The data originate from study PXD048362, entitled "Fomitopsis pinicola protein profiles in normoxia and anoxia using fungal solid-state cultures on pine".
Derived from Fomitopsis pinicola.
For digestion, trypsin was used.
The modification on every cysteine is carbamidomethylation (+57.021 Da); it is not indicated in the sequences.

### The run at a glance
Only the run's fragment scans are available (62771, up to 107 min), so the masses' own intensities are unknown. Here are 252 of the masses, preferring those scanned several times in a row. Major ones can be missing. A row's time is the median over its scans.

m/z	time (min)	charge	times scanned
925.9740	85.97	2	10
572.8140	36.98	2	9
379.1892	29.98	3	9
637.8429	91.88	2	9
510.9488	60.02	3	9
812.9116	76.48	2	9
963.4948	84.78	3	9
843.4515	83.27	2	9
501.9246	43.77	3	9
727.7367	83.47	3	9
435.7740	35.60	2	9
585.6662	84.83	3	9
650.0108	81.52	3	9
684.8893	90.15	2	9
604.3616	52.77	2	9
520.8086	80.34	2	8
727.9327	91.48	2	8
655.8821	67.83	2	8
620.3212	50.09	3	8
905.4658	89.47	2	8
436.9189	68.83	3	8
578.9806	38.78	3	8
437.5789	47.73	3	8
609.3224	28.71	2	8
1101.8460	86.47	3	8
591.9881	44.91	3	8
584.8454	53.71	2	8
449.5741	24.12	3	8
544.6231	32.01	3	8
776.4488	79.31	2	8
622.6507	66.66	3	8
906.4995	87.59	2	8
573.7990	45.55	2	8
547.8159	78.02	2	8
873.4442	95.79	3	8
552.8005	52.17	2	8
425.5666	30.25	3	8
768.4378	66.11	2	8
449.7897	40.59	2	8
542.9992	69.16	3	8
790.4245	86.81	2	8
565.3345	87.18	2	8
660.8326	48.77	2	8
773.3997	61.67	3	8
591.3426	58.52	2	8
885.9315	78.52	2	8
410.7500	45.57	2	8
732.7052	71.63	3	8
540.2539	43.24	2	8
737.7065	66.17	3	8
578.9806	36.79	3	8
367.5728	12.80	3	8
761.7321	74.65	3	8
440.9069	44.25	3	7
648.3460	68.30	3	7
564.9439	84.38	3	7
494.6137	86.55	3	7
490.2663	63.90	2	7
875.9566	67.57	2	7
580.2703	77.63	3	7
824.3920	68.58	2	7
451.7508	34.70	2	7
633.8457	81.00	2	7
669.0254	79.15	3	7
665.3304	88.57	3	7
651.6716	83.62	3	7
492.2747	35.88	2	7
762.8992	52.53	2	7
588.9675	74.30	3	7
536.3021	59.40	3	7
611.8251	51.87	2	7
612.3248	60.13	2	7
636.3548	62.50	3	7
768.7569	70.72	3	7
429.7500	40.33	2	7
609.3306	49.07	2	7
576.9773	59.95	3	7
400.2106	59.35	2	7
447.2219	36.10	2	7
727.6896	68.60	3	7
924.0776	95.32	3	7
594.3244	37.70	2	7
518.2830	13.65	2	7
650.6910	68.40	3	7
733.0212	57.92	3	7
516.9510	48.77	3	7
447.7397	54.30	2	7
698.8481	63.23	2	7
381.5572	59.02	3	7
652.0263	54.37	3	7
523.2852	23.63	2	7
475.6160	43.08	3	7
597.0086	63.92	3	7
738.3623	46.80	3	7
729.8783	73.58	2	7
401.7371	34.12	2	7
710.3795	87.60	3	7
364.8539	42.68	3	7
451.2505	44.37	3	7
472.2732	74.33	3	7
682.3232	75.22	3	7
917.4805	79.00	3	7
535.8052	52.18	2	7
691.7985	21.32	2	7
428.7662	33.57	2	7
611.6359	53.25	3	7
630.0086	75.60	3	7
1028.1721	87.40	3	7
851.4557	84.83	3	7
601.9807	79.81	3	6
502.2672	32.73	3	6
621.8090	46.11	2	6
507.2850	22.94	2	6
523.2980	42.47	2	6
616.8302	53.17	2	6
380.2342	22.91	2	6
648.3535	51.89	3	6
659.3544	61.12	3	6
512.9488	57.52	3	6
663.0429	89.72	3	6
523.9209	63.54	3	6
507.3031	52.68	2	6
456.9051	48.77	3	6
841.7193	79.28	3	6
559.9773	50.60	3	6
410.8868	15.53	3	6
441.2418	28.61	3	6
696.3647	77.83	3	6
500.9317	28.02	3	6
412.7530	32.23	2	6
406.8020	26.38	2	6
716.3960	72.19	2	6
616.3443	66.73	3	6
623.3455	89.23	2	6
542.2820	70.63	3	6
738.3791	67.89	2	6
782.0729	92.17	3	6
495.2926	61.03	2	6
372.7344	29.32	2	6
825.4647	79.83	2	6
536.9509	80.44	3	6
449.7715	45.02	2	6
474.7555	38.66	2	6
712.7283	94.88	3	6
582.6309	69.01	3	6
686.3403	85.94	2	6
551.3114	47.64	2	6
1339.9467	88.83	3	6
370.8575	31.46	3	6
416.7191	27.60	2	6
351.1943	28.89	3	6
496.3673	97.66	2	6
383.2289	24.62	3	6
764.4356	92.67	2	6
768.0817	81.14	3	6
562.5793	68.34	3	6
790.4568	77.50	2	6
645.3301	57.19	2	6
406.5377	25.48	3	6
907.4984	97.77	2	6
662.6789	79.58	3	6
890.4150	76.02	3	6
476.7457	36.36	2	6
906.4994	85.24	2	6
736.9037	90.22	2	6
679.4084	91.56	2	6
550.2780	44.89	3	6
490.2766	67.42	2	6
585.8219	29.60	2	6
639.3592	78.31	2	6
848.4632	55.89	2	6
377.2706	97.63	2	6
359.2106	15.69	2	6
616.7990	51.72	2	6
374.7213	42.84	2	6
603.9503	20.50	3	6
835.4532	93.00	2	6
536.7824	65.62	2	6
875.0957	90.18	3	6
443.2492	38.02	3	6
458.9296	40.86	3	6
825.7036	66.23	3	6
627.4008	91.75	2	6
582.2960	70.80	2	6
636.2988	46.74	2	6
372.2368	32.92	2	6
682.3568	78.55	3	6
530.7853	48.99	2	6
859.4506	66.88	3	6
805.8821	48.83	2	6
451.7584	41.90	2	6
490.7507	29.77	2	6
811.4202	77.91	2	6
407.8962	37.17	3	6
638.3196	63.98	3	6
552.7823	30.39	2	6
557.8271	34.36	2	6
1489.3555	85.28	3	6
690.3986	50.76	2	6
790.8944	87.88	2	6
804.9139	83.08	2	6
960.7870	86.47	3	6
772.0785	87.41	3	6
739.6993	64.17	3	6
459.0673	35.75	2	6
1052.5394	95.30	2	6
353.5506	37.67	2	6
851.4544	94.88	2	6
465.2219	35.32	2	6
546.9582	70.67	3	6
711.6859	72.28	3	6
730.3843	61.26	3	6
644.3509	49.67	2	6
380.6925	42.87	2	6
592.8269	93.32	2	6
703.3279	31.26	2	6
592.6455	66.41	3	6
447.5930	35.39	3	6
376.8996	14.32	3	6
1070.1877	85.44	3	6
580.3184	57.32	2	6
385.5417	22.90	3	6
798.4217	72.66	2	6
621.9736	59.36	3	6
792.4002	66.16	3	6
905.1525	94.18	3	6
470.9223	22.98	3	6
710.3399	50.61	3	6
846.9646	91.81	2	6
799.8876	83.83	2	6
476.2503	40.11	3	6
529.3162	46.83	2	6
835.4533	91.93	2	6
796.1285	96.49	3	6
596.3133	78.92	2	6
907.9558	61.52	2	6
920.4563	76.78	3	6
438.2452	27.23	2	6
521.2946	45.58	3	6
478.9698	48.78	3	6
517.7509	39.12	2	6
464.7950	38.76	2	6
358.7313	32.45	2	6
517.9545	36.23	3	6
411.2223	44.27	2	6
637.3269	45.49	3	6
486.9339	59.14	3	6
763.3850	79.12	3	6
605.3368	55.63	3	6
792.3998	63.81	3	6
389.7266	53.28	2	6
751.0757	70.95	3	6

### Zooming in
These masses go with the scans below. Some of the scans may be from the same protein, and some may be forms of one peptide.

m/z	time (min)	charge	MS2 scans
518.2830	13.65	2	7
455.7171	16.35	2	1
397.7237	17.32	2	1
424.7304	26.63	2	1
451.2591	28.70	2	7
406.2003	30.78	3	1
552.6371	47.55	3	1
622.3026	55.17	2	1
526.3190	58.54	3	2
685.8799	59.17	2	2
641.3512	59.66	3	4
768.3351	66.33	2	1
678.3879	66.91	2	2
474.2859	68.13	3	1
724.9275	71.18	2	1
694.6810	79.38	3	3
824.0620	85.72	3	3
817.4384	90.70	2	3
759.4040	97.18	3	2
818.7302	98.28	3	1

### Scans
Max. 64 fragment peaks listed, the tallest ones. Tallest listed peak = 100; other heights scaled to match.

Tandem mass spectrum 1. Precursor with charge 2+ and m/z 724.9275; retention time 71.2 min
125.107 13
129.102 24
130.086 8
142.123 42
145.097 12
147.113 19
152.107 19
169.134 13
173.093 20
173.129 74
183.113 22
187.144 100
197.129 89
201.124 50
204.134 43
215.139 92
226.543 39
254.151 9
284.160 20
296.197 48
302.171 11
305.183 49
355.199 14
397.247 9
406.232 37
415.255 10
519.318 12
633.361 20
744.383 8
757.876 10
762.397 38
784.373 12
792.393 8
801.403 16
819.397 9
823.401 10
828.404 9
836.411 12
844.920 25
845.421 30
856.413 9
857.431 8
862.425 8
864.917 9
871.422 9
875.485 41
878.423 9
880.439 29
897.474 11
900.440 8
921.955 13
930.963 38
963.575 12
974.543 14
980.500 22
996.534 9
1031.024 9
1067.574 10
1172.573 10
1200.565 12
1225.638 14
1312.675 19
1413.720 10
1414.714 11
What each peak is:
y8 963.575
b2 +TV 201.124
b3 +T 302.171
y5-NH3 633.361
b2-H2O 183.113
b3-H2O 284.160
b4-H2O 355.199
a2 173.129
Hits:
* TVTALDVVYALKR - 90%
From: Histone H4 (DAEQUDRAFT_659702, A0A165UIA0, Daedalea quercina)

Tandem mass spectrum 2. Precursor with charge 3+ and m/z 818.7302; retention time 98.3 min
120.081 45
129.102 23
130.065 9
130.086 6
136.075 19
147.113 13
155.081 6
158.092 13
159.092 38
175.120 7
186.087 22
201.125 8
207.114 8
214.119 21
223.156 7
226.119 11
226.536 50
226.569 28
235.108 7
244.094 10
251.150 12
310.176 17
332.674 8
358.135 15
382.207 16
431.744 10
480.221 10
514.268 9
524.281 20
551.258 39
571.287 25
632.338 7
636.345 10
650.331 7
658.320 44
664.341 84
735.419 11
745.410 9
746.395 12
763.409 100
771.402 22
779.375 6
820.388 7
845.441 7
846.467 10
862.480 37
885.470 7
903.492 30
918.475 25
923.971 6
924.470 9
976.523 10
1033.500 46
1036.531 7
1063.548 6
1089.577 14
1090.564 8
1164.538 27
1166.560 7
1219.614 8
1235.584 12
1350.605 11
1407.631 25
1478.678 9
What each peak is:
y1 +K 147.113
y2 +Y 310.176
y4 +GF 514.268
y5 +G 571.287
y6 +S 658.320
y7 +L 771.402
y8 +F 918.475
y9 +D 1033.500
y10 +M 1164.538
y11 +A 1235.584
y12 +D 1350.605
y13 +G 1407.631
y14 +A 1478.678
b2 +HI 251.150
b4 +DN 480.221
b5 +A 551.258
b6 +L 664.341
b6²⁺ 332.674
b7 +V 763.409
b7²⁺ 382.207
b8 +V 862.480
b8²⁺ 431.744
b9 +N 976.523
b10²⁺ +A 524.281
b12 +GD 1219.614
y1-H2O 129.102
y1-NH3 130.086
a2 223.156
a6 636.345
a7 735.419
int. NA-CO 158.092
int. NA 186.087
int. LS 201.125
int. VN 214.119
int. AGD 244.094
int. NAGD 358.135
immonium F 120.081
immonium Y 136.075
Hits:
* HIDNALVVNAGDAMDFLSGGFYK - 99%
From: Fe2OG dioxygenase domain-containing protein (FOMPIDRAFT_1119271, S8FUY4, Fomitopsis schrenkii)

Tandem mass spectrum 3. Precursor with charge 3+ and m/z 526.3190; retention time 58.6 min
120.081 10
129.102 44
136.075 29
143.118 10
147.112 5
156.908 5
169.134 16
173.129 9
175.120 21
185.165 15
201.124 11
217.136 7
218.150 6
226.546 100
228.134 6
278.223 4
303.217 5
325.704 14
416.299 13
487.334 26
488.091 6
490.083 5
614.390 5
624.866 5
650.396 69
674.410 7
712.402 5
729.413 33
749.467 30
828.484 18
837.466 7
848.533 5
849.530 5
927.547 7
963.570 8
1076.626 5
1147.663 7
What each peak is:
y1 +R 175.120
y2 +K 303.217
y3 +L 416.299
y4 +A 487.334
y5 +Y 650.396
y5²⁺ 325.704
y6 +V 749.467
y7 +V 848.533
y8 +D 963.570
y9 +L 1076.626
y10 +A 1147.663
y11²⁺ +T 624.866
y12²⁺ +V 674.410
b6 614.390
b7 +D 729.413
b8 +V 828.484
b9 +V 927.547
b7-NH3 712.402
int. TV-CO 173.129
int. TV 201.124
immonium Y 136.075
y7 iso1 849.530
Hits:
* KTVTALDVVYALKR - 99%
From: Histone H4 (DAEQUDRAFT_659702, A0A165UIA0, Daedalea quercina)

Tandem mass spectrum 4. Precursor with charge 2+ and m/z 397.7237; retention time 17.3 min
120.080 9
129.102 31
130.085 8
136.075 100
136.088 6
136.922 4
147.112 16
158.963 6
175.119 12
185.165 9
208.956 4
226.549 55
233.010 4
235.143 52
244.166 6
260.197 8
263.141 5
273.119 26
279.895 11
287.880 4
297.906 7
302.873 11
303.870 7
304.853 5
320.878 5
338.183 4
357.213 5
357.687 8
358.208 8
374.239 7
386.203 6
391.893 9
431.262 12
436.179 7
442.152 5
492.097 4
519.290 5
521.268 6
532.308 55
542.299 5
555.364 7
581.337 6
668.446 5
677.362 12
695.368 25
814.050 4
What each peak is:
y1 +K 147.112
y2 +I 260.197
y3 +N 374.239
y4 +G 431.262
y5 +T 532.308
y6 +Y 695.368
b2 +VY 263.141
y1-H2O 129.102
y1-NH3 130.085
y3-NH3 357.213
y6-H2O 677.362
a2 235.143
int. TGN 273.119
int. TGNI 386.203
immonium Y 136.075
Hits:
* VYTGNIK - 98%
From: Fe2OG dioxygenase domain-containing protein (FOMPIDRAFT_1119271, S8FUY4, Fomitopsis schrenkii)

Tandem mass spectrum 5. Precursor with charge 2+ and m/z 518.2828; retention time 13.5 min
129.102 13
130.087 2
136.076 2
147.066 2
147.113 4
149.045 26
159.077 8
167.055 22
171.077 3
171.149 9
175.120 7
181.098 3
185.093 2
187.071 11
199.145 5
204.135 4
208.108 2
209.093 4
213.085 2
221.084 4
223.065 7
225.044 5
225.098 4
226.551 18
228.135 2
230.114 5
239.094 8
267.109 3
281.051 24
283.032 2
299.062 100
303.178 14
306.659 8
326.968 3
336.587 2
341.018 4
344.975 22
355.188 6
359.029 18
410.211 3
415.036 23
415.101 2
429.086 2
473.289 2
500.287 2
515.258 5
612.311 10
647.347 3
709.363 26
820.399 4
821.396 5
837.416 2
What each peak is:
y1 +R 175.120
y2 +Q 303.178
y4 +PD 515.258
y5 +P 612.311
y5²⁺ 306.659
y6 +P 709.363
y6²⁺ 355.188
y7 +Q 837.416
b2 +VV 199.145
y7-NH3 820.399
y7-H2O²⁺ 410.211
a2 171.149
Hits:
* VVQPPPDQR - 99%
From: Fe2OG dioxygenase domain-containing protein (FOMPIDRAFT_1119271, S8FUY4, Fomitopsis schrenkii)

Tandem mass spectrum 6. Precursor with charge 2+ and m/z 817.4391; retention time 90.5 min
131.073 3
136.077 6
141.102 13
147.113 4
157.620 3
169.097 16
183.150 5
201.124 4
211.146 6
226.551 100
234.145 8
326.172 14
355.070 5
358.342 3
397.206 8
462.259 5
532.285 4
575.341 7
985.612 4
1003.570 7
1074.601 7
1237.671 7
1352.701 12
What each peak is:
y1 +K 147.113
y2 +S 234.145
y4 +DL 462.259
y5 +I 575.341
y9 1003.570
y10 +A 1074.601
y11 +Y 1237.671
y12 +D 1352.701
b2 +AP 169.097
b4 +LD 397.206
a2 141.102
int. PLD 326.172
immonium Y 136.077
Hits:
* APLDYADLTVIDLSK - 99%
From: Fe2OG dioxygenase domain-containing protein (FOMPIDRAFT_1119271, S8FUY4, Fomitopsis schrenkii)

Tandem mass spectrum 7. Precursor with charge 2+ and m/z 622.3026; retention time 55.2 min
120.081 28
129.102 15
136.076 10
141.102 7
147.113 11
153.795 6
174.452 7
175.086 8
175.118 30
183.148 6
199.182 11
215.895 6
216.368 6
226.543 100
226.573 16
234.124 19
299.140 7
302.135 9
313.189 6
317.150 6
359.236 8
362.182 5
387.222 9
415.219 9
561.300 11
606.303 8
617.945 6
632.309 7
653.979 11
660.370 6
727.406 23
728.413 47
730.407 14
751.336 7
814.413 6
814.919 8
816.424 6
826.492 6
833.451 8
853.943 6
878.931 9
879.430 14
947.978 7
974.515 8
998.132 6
What each peak is: none made
Hits: no confident match

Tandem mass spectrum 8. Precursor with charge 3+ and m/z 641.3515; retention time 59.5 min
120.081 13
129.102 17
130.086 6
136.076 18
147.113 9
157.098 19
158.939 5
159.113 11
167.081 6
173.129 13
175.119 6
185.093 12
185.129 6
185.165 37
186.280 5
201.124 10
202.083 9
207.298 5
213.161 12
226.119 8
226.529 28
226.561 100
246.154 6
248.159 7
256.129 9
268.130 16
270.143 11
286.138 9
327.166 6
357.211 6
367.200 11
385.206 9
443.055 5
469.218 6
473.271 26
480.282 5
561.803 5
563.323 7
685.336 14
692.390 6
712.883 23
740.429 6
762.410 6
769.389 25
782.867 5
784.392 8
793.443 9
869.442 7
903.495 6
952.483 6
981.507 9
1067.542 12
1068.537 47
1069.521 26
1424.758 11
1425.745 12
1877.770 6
What each peak is:
y1 +K 147.113
y2 +T 248.159
y4 +PQ 473.271
y7 +VPA 740.429
y8 +Y 903.495
y13 1424.758
y13²⁺ 712.883
b2 +PS 185.093
b3 +T 286.138
b4 +V 385.206
y1-H2O 129.102
y1-NH3 130.086
b2-H2O 167.081
b3-H2O 268.130
b4-H2O 367.200
b5-H2O 480.282
a2 157.098
a4 357.211
int. PQT 327.166
immonium Y 136.076
Hits:
* PSTVLPSLSHYVPAPQTK - 99%
From: Fe2OG dioxygenase domain-containing protein (FOMPIDRAFT_1119271, S8FUY4, Fomitopsis schrenkii)

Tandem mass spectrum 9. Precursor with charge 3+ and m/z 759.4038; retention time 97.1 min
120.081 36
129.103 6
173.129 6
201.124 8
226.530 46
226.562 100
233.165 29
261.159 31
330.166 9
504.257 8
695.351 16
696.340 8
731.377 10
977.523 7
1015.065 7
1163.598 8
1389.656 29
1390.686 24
What each peak is:
y4 504.257
y6 +NI 731.377
y8 +FV 977.523
y10 +DA 1163.598
y12 +PE 1389.656
y12²⁺ 695.351
b2 +LF 261.159
y1-H2O 129.103
a2 233.165
int. LS-CO 173.129
int. LS 201.124
int. SLE 330.166
immonium F 120.081
Hits:
* LFALSLELPEDAFVNIHGYK - 90%
From: Fe2OG dioxygenase domain-containing protein (FOMPIDRAFT_1119271, S8FUY4, Fomitopsis schrenkii)

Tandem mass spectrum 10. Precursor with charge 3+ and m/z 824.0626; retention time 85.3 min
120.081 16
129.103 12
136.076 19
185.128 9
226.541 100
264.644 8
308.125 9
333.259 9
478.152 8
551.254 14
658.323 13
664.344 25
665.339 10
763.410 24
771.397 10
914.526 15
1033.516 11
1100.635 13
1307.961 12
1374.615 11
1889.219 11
Against scan 2, the neutral mass is about 16.00 Da heavier. The peaks in common include scan 2's b5, b6, b7, y6, y7 and y9.
What each peak is:
y6 658.323
y7 +L 771.397
y9 +DF 1033.516
b5 551.254
b6 +L 664.344
b7 +V 763.410
y1-H2O 129.103
immonium F 120.081
immonium Y 136.076
Hits:
* HIDNALVVNAGDAM(ox)DFLSGGFYK - 90%
From: Fe2OG dioxygenase domain-containing protein (FOMPIDRAFT_1119271, S8FUY4, Fomitopsis schrenkii)

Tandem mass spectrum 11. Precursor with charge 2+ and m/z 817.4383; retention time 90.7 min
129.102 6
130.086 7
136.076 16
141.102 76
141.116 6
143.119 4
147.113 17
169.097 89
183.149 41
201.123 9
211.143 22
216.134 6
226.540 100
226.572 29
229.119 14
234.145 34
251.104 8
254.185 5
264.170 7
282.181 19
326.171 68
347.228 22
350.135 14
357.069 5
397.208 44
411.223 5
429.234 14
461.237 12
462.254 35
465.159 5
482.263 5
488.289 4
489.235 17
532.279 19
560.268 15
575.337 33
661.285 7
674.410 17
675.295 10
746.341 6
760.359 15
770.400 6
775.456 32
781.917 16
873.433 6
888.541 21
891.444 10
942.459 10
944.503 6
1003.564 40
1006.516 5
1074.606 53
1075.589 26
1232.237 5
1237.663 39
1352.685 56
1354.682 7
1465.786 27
The same precursor as scan 6 and at about the same time. Shared peaks include scan 6's y1, y2, y4, y5, y9, y10, y11 and y12.
What each peak is:
y1 +K 147.113
y2 +S 234.145
y3 +L 347.228
y4 +D 462.254
y5 +I 575.337
y6 +V 674.410
y7 +T 775.456
y8 +L 888.541
y9 +D 1003.564
y10 +A 1074.606
y11 +Y 1237.663
y12 +D 1352.685
y13 +L 1465.786
y14²⁺ +P 781.917
b2 +AP 169.097
b3 +L 282.181
b4 +D 397.208
b5 +Y 560.268
b7 +AD 746.341
y1-H2O 129.102
y1-NH3 130.086
y2-H2O 216.134
b3-H2O 264.170
b9-H2O 942.459
a2 141.102
a3 254.185
a5 532.279
int. PL-CO 183.149
int. TV 201.123
int. PL 211.143
int. LD 229.119
int. PLD 326.171
int. DYA 350.135
int. DLTV 429.234
int. DYAD 465.159
int. PLDY 489.235
int. PLDYAD 675.295
immonium Y 136.076
Hits:
* APLDYADLTVIDLSK - 99%
From: Fe2OG dioxygenase domain-containing protein (FOMPIDRAFT_1119271, S8FUY4, Fomitopsis schrenkii)

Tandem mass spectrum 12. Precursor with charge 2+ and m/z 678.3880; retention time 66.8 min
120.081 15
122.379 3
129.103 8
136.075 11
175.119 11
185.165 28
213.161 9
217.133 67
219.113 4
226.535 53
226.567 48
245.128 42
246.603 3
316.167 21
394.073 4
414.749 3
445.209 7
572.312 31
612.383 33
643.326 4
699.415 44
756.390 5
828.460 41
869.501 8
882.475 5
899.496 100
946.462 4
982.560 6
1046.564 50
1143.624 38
What each peak is:
y1 +R 175.119
y5 612.383
y6 +S 699.415
y7 +E 828.460
y8 +A 899.496
y9 +F 1046.564
y10 +P 1143.624
y10²⁺ 572.312
b2 +LV 213.161
y8-NH3 882.475
a2 185.165
int. PF-CO 217.133
int. FA 219.113
int. PF 245.128
int. PFA 316.167
int. PFAE 445.209
immonium F 120.081
Hits:
* LVPFAESPVLQR - 99%
From: Fe2OG dioxygenase domain-containing protein (FOMPIDRAFT_1119271, S8FUY4, Fomitopsis schrenkii)

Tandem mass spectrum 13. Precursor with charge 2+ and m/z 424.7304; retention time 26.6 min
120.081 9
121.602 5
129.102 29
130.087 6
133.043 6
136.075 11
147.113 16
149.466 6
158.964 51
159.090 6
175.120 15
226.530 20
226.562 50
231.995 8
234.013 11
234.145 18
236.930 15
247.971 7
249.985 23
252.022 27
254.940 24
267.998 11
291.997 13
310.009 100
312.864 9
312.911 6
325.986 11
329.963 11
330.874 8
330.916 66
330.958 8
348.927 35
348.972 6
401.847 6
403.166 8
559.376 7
What each peak is: none made
Hits: unassigned

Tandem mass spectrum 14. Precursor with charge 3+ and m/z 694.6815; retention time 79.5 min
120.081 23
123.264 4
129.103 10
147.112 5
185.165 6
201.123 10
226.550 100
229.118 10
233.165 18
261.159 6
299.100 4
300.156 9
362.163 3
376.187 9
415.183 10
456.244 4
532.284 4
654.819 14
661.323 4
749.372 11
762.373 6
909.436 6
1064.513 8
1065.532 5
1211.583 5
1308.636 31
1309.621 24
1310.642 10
What each peak is:
y1 +K 147.112
y6 749.372
y9 +SEV 1064.513
y10 +F 1211.583
y11 +P 1308.636
y11²⁺ 654.819
b2 +IF 261.159
b3 +D 376.187
y1-H2O 129.103
a2 233.165
int. DIA 300.156
int. DIAD 415.183
immonium F 120.081
Hits:
* IFDIADVPFSEVSEEEKK - 90%
From: Fe2OG dioxygenase domain-containing protein (FOMPIDRAFT_1119271, S8FUY4, Fomitopsis schrenkii)

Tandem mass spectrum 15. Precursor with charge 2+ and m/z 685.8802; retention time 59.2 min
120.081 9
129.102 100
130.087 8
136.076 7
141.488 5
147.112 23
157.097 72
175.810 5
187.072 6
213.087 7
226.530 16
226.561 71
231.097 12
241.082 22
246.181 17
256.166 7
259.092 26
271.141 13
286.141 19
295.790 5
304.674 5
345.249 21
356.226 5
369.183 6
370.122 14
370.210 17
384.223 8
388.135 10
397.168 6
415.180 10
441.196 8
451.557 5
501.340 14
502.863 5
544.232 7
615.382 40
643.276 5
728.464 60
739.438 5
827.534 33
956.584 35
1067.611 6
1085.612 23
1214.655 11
What each peak is:
y1 +K 147.112
y2 +V 246.181
y3 +V 345.249
y5 +GV 501.340
y6 +N 615.382
y7 +I 728.464
y8 +V 827.534
y9 +E 956.584
y10 +E 1085.612
y11 +E 1214.655
b2 +GV 157.097
b3 +E 286.141
b4 +E 415.180
b5 +E 544.232
y1-NH3 130.087
y7-NH3²⁺ 356.226
y10-H2O 1067.611
b4-H2O 397.168
a2 129.102
int. EE-CO 231.097
int. EE-H2O 241.082
int. GVV 256.166
int. EE 259.092
int. NGV 271.141
int. EEE-H2O 370.122
int. NGVV 370.210
int. VING 384.223
int. EEE 388.135
Hits:
* GVEEEVINGVVVK - 99%
From: Fe2OG dioxygenase domain-containing protein (FOMPIDRAFT_1119271, S8FUY4, Fomitopsis schrenkii)

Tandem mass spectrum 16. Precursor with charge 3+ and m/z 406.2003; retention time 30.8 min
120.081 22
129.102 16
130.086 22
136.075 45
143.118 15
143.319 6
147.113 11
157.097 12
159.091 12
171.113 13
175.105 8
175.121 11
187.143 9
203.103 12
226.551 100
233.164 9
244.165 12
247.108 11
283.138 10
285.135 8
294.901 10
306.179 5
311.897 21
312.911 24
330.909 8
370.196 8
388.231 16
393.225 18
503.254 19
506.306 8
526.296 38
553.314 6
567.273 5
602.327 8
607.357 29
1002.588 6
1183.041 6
What each peak is:
y1 +R 175.121
y4 +GGV 388.231
y5 +D 503.254
y6 +V 602.327
y7²⁺ +H 370.196
immonium Y 136.075
immonium W 159.091
Hits:
* QYWHVDGGVR - 90%
From: Fe2OG dioxygenase domain-containing protein (FOMPIDRAFT_1119271, S8FUY4, Fomitopsis schrenkii)

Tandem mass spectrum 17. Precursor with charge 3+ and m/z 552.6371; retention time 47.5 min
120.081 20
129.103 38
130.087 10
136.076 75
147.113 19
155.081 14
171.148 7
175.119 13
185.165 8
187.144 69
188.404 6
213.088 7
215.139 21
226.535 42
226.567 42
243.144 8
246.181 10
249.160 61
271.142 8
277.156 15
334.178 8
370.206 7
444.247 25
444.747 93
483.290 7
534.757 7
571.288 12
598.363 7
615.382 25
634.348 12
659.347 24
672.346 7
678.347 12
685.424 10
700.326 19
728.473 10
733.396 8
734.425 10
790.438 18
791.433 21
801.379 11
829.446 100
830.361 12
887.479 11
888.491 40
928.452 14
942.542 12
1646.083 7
Compared with scan 15, the neutral mass is about 285.14 Da heavier. The peaks in common include scan 15's y1, y2, y6 and y7. Shifted by that mass: that scan's b3 to 571.288 (b5 here), b4 to 700.326 (b6 here).
What each peak is:
y1 +K 147.113
y2 +V 246.181
y6 615.382
y7 +I 728.473
b5 571.288
b6 +E 700.326
b8 +EV 928.452
y1-H2O 129.103
y1-NH3 130.087
y6-NH3 598.363
Hits:
* ERGVEEEVINGVVVK - 90%
From: Fe2OG dioxygenase domain-containing protein (FOMPIDRAFT_1119271, S8FUY4, Fomitopsis schrenkii)

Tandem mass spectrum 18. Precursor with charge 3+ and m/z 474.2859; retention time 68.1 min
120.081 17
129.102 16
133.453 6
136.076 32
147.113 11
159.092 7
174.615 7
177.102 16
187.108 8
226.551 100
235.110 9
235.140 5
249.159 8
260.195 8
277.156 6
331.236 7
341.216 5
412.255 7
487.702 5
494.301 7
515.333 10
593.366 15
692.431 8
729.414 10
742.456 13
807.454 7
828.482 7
Relative to scan 3, this peptide measures about 156.10 Da lighter. Shared peaks include scan 3's b7 and b8. Shifted by that mass: scan 3's y2 to 147.113 (y1 here), y3 to 260.195 (y2 here), y4 to 331.236 (y3 here), y5 to 494.301 (y4 here), y6 to 593.366 (y5 here).
What each peak is:
y1 +K 147.113
y2 +L 260.195
y3 +A 331.236
y4 +Y 494.301
y5 +V 593.366
y6 +V 692.431
y7 +D 807.454
b7 729.414
b8 +V 828.482
y1-H2O 129.102
b4-H2O 412.255
immonium Y 136.076
Hits:
* KTVTALDVVYALK - 99%
From: Histone H4 (DAEQUDRAFT_659702, A0A165UIA0, Daedalea quercina)

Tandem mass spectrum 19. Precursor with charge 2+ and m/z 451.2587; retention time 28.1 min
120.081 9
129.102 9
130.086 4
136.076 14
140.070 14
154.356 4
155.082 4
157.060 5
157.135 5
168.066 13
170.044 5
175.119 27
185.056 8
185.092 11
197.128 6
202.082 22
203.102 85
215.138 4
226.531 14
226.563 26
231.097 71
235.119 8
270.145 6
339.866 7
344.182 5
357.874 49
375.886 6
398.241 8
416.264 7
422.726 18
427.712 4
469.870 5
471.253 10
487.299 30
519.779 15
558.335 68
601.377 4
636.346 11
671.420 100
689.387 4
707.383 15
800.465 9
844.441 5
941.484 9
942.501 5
What each peak is:
y1 +R 175.119
y3 +QL 416.264
y4 +A 487.299
y5 +A 558.335
y6 +L 671.420
y7 +E 800.465
b2 +TE 231.097
b3 +L 344.182
a2 203.102
Hits:
* TELAAQLR - 99%
From: Fe2OG dioxygenase domain-containing protein (FOMPIDRAFT_1119271, S8FUY4, Fomitopsis schrenkii)

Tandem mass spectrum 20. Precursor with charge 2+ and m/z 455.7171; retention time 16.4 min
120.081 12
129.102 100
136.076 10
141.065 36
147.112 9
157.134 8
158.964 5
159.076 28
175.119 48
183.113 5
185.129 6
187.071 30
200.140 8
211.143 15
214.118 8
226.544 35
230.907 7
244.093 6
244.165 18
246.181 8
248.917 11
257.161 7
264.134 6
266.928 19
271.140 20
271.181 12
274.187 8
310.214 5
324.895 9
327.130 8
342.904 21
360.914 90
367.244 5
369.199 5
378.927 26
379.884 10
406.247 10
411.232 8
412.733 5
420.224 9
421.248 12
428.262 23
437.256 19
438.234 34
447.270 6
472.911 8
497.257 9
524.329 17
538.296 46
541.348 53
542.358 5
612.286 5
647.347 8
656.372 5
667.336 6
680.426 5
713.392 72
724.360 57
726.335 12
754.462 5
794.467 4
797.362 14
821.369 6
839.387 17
What each peak is:
y1 +R 175.119
y2 +V 274.187
y4 +TY 538.296
y5 +E 667.336
y6 +G 724.360
y7 +D 839.387
b2 +AD 187.071
b3 +G 244.093
y2-NH3 257.161
y3-NH3 420.224
y7-H2O 821.369
a2 159.076
immonium Y 136.076
Hits:
* ADGETYVR - 99%
From: Fe2OG dioxygenase domain-containing protein (FOMPIDRAFT_1119271, S8FUY4, Fomitopsis schrenkii)

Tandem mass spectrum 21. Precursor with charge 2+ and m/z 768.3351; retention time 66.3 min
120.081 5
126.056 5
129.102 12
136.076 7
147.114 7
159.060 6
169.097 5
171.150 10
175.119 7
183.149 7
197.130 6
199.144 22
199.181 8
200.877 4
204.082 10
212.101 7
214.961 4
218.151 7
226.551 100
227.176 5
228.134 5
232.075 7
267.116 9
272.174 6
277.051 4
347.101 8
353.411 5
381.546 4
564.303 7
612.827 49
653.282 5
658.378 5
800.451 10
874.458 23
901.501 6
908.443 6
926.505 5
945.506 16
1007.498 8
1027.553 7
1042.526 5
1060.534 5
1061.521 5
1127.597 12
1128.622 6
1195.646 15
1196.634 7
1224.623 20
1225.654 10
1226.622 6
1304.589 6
What each peak is:
y1 +R 175.119
y7 874.458
y8 +A 945.506
y9 +D 1060.534
y11 +DE 1304.589
b2 +CA 232.075
b3 +D 347.101
y9-H2O 1042.526
a2 204.082
Hits:
* CADEDAPTMLAWR - 99%
From: Fe2OG dioxygenase domain-containing protein (FOMPIDRAFT_1119271, S8FUY4, Fomitopsis schrenkii)

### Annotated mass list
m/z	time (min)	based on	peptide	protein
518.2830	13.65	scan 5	VVQPPPDQR	Fe2OG dioxygenase domain-containing protein (S8FUY4)
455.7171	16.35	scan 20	ADGETYVR	Fe2OG dioxygenase domain-containing protein (S8FUY4)
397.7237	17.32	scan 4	VYTGNIK	Fe2OG dioxygenase domain-containing protein (S8FUY4)
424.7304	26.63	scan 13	unknown	-
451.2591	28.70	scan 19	TELAAQLR	Fe2OG dioxygenase domain-containing protein (S8FUY4)
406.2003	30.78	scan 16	QYWHVDGGVR	Fe2OG dioxygenase domain-containing protein (S8FUY4)
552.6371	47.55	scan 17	ERGVEEEVINGVVVK	Fe2OG dioxygenase domain-containing protein (S8FUY4)
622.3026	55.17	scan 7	unknown	-
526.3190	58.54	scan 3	KTVTALDVVYALKR	Histone H4 (A0A165UIA0)
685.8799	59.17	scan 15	GVEEEVINGVVVK	Fe2OG dioxygenase domain-containing protein (S8FUY4)
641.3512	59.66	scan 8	PSTVLPSLSHYVPAPQTK	Fe2OG dioxygenase domain-containing protein (S8FUY4)
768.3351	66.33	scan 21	CADEDAPTMLAWR	Fe2OG dioxygenase domain-containing protein (S8FUY4)
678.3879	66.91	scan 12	LVPFAESPVLQR	Fe2OG dioxygenase domain-containing protein (S8FUY4)
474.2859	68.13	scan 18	KTVTALDVVYALK	Histone H4 (A0A165UIA0)
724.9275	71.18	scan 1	TVTALDVVYALKR	Histone H4 (A0A165UIA0)
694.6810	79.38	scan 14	IFDIADVPFSEVSEEEKK	Fe2OG dioxygenase domain-containing protein (S8FUY4)
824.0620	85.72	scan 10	HIDNALVVNAGDAM(ox)DFLSGGFYK	Fe2OG dioxygenase domain-containing protein (S8FUY4)
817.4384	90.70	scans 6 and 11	APLDYADLTVIDLSK	Fe2OG dioxygenase domain-containing protein (S8FUY4)
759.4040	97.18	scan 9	LFALSLELPEDAFVNIHGYK	Fe2OG dioxygenase domain-containing protein (S8FUY4)
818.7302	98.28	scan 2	HIDNALVVNAGDAMDFLSGGFYK	Fe2OG dioxygenase domain-containing protein (S8FUY4)

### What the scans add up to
- Scans 1, 3 and 18: 3 peptides of Histone H4 (DAEQUDRAFT_659702, A0A165UIA0, Daedalea quercina). These scans cover residues 83-96 of its 106 residues.
- Scans 2, 4, 5, 6, 8, 9, 10, 11, 12, 14, 15, 16, 17, 19, 20 and 21: 14 peptides of Fe2OG dioxygenase domain-containing protein (FOMPIDRAFT_1119271, S8FUY4, Fomitopsis schrenkii). These scans cover residues 2-34, 42-49, 73-97, 109-118, 164-191, 245-267, 273-281, 300-311, 318-330 and 346-360 of its 363 residues.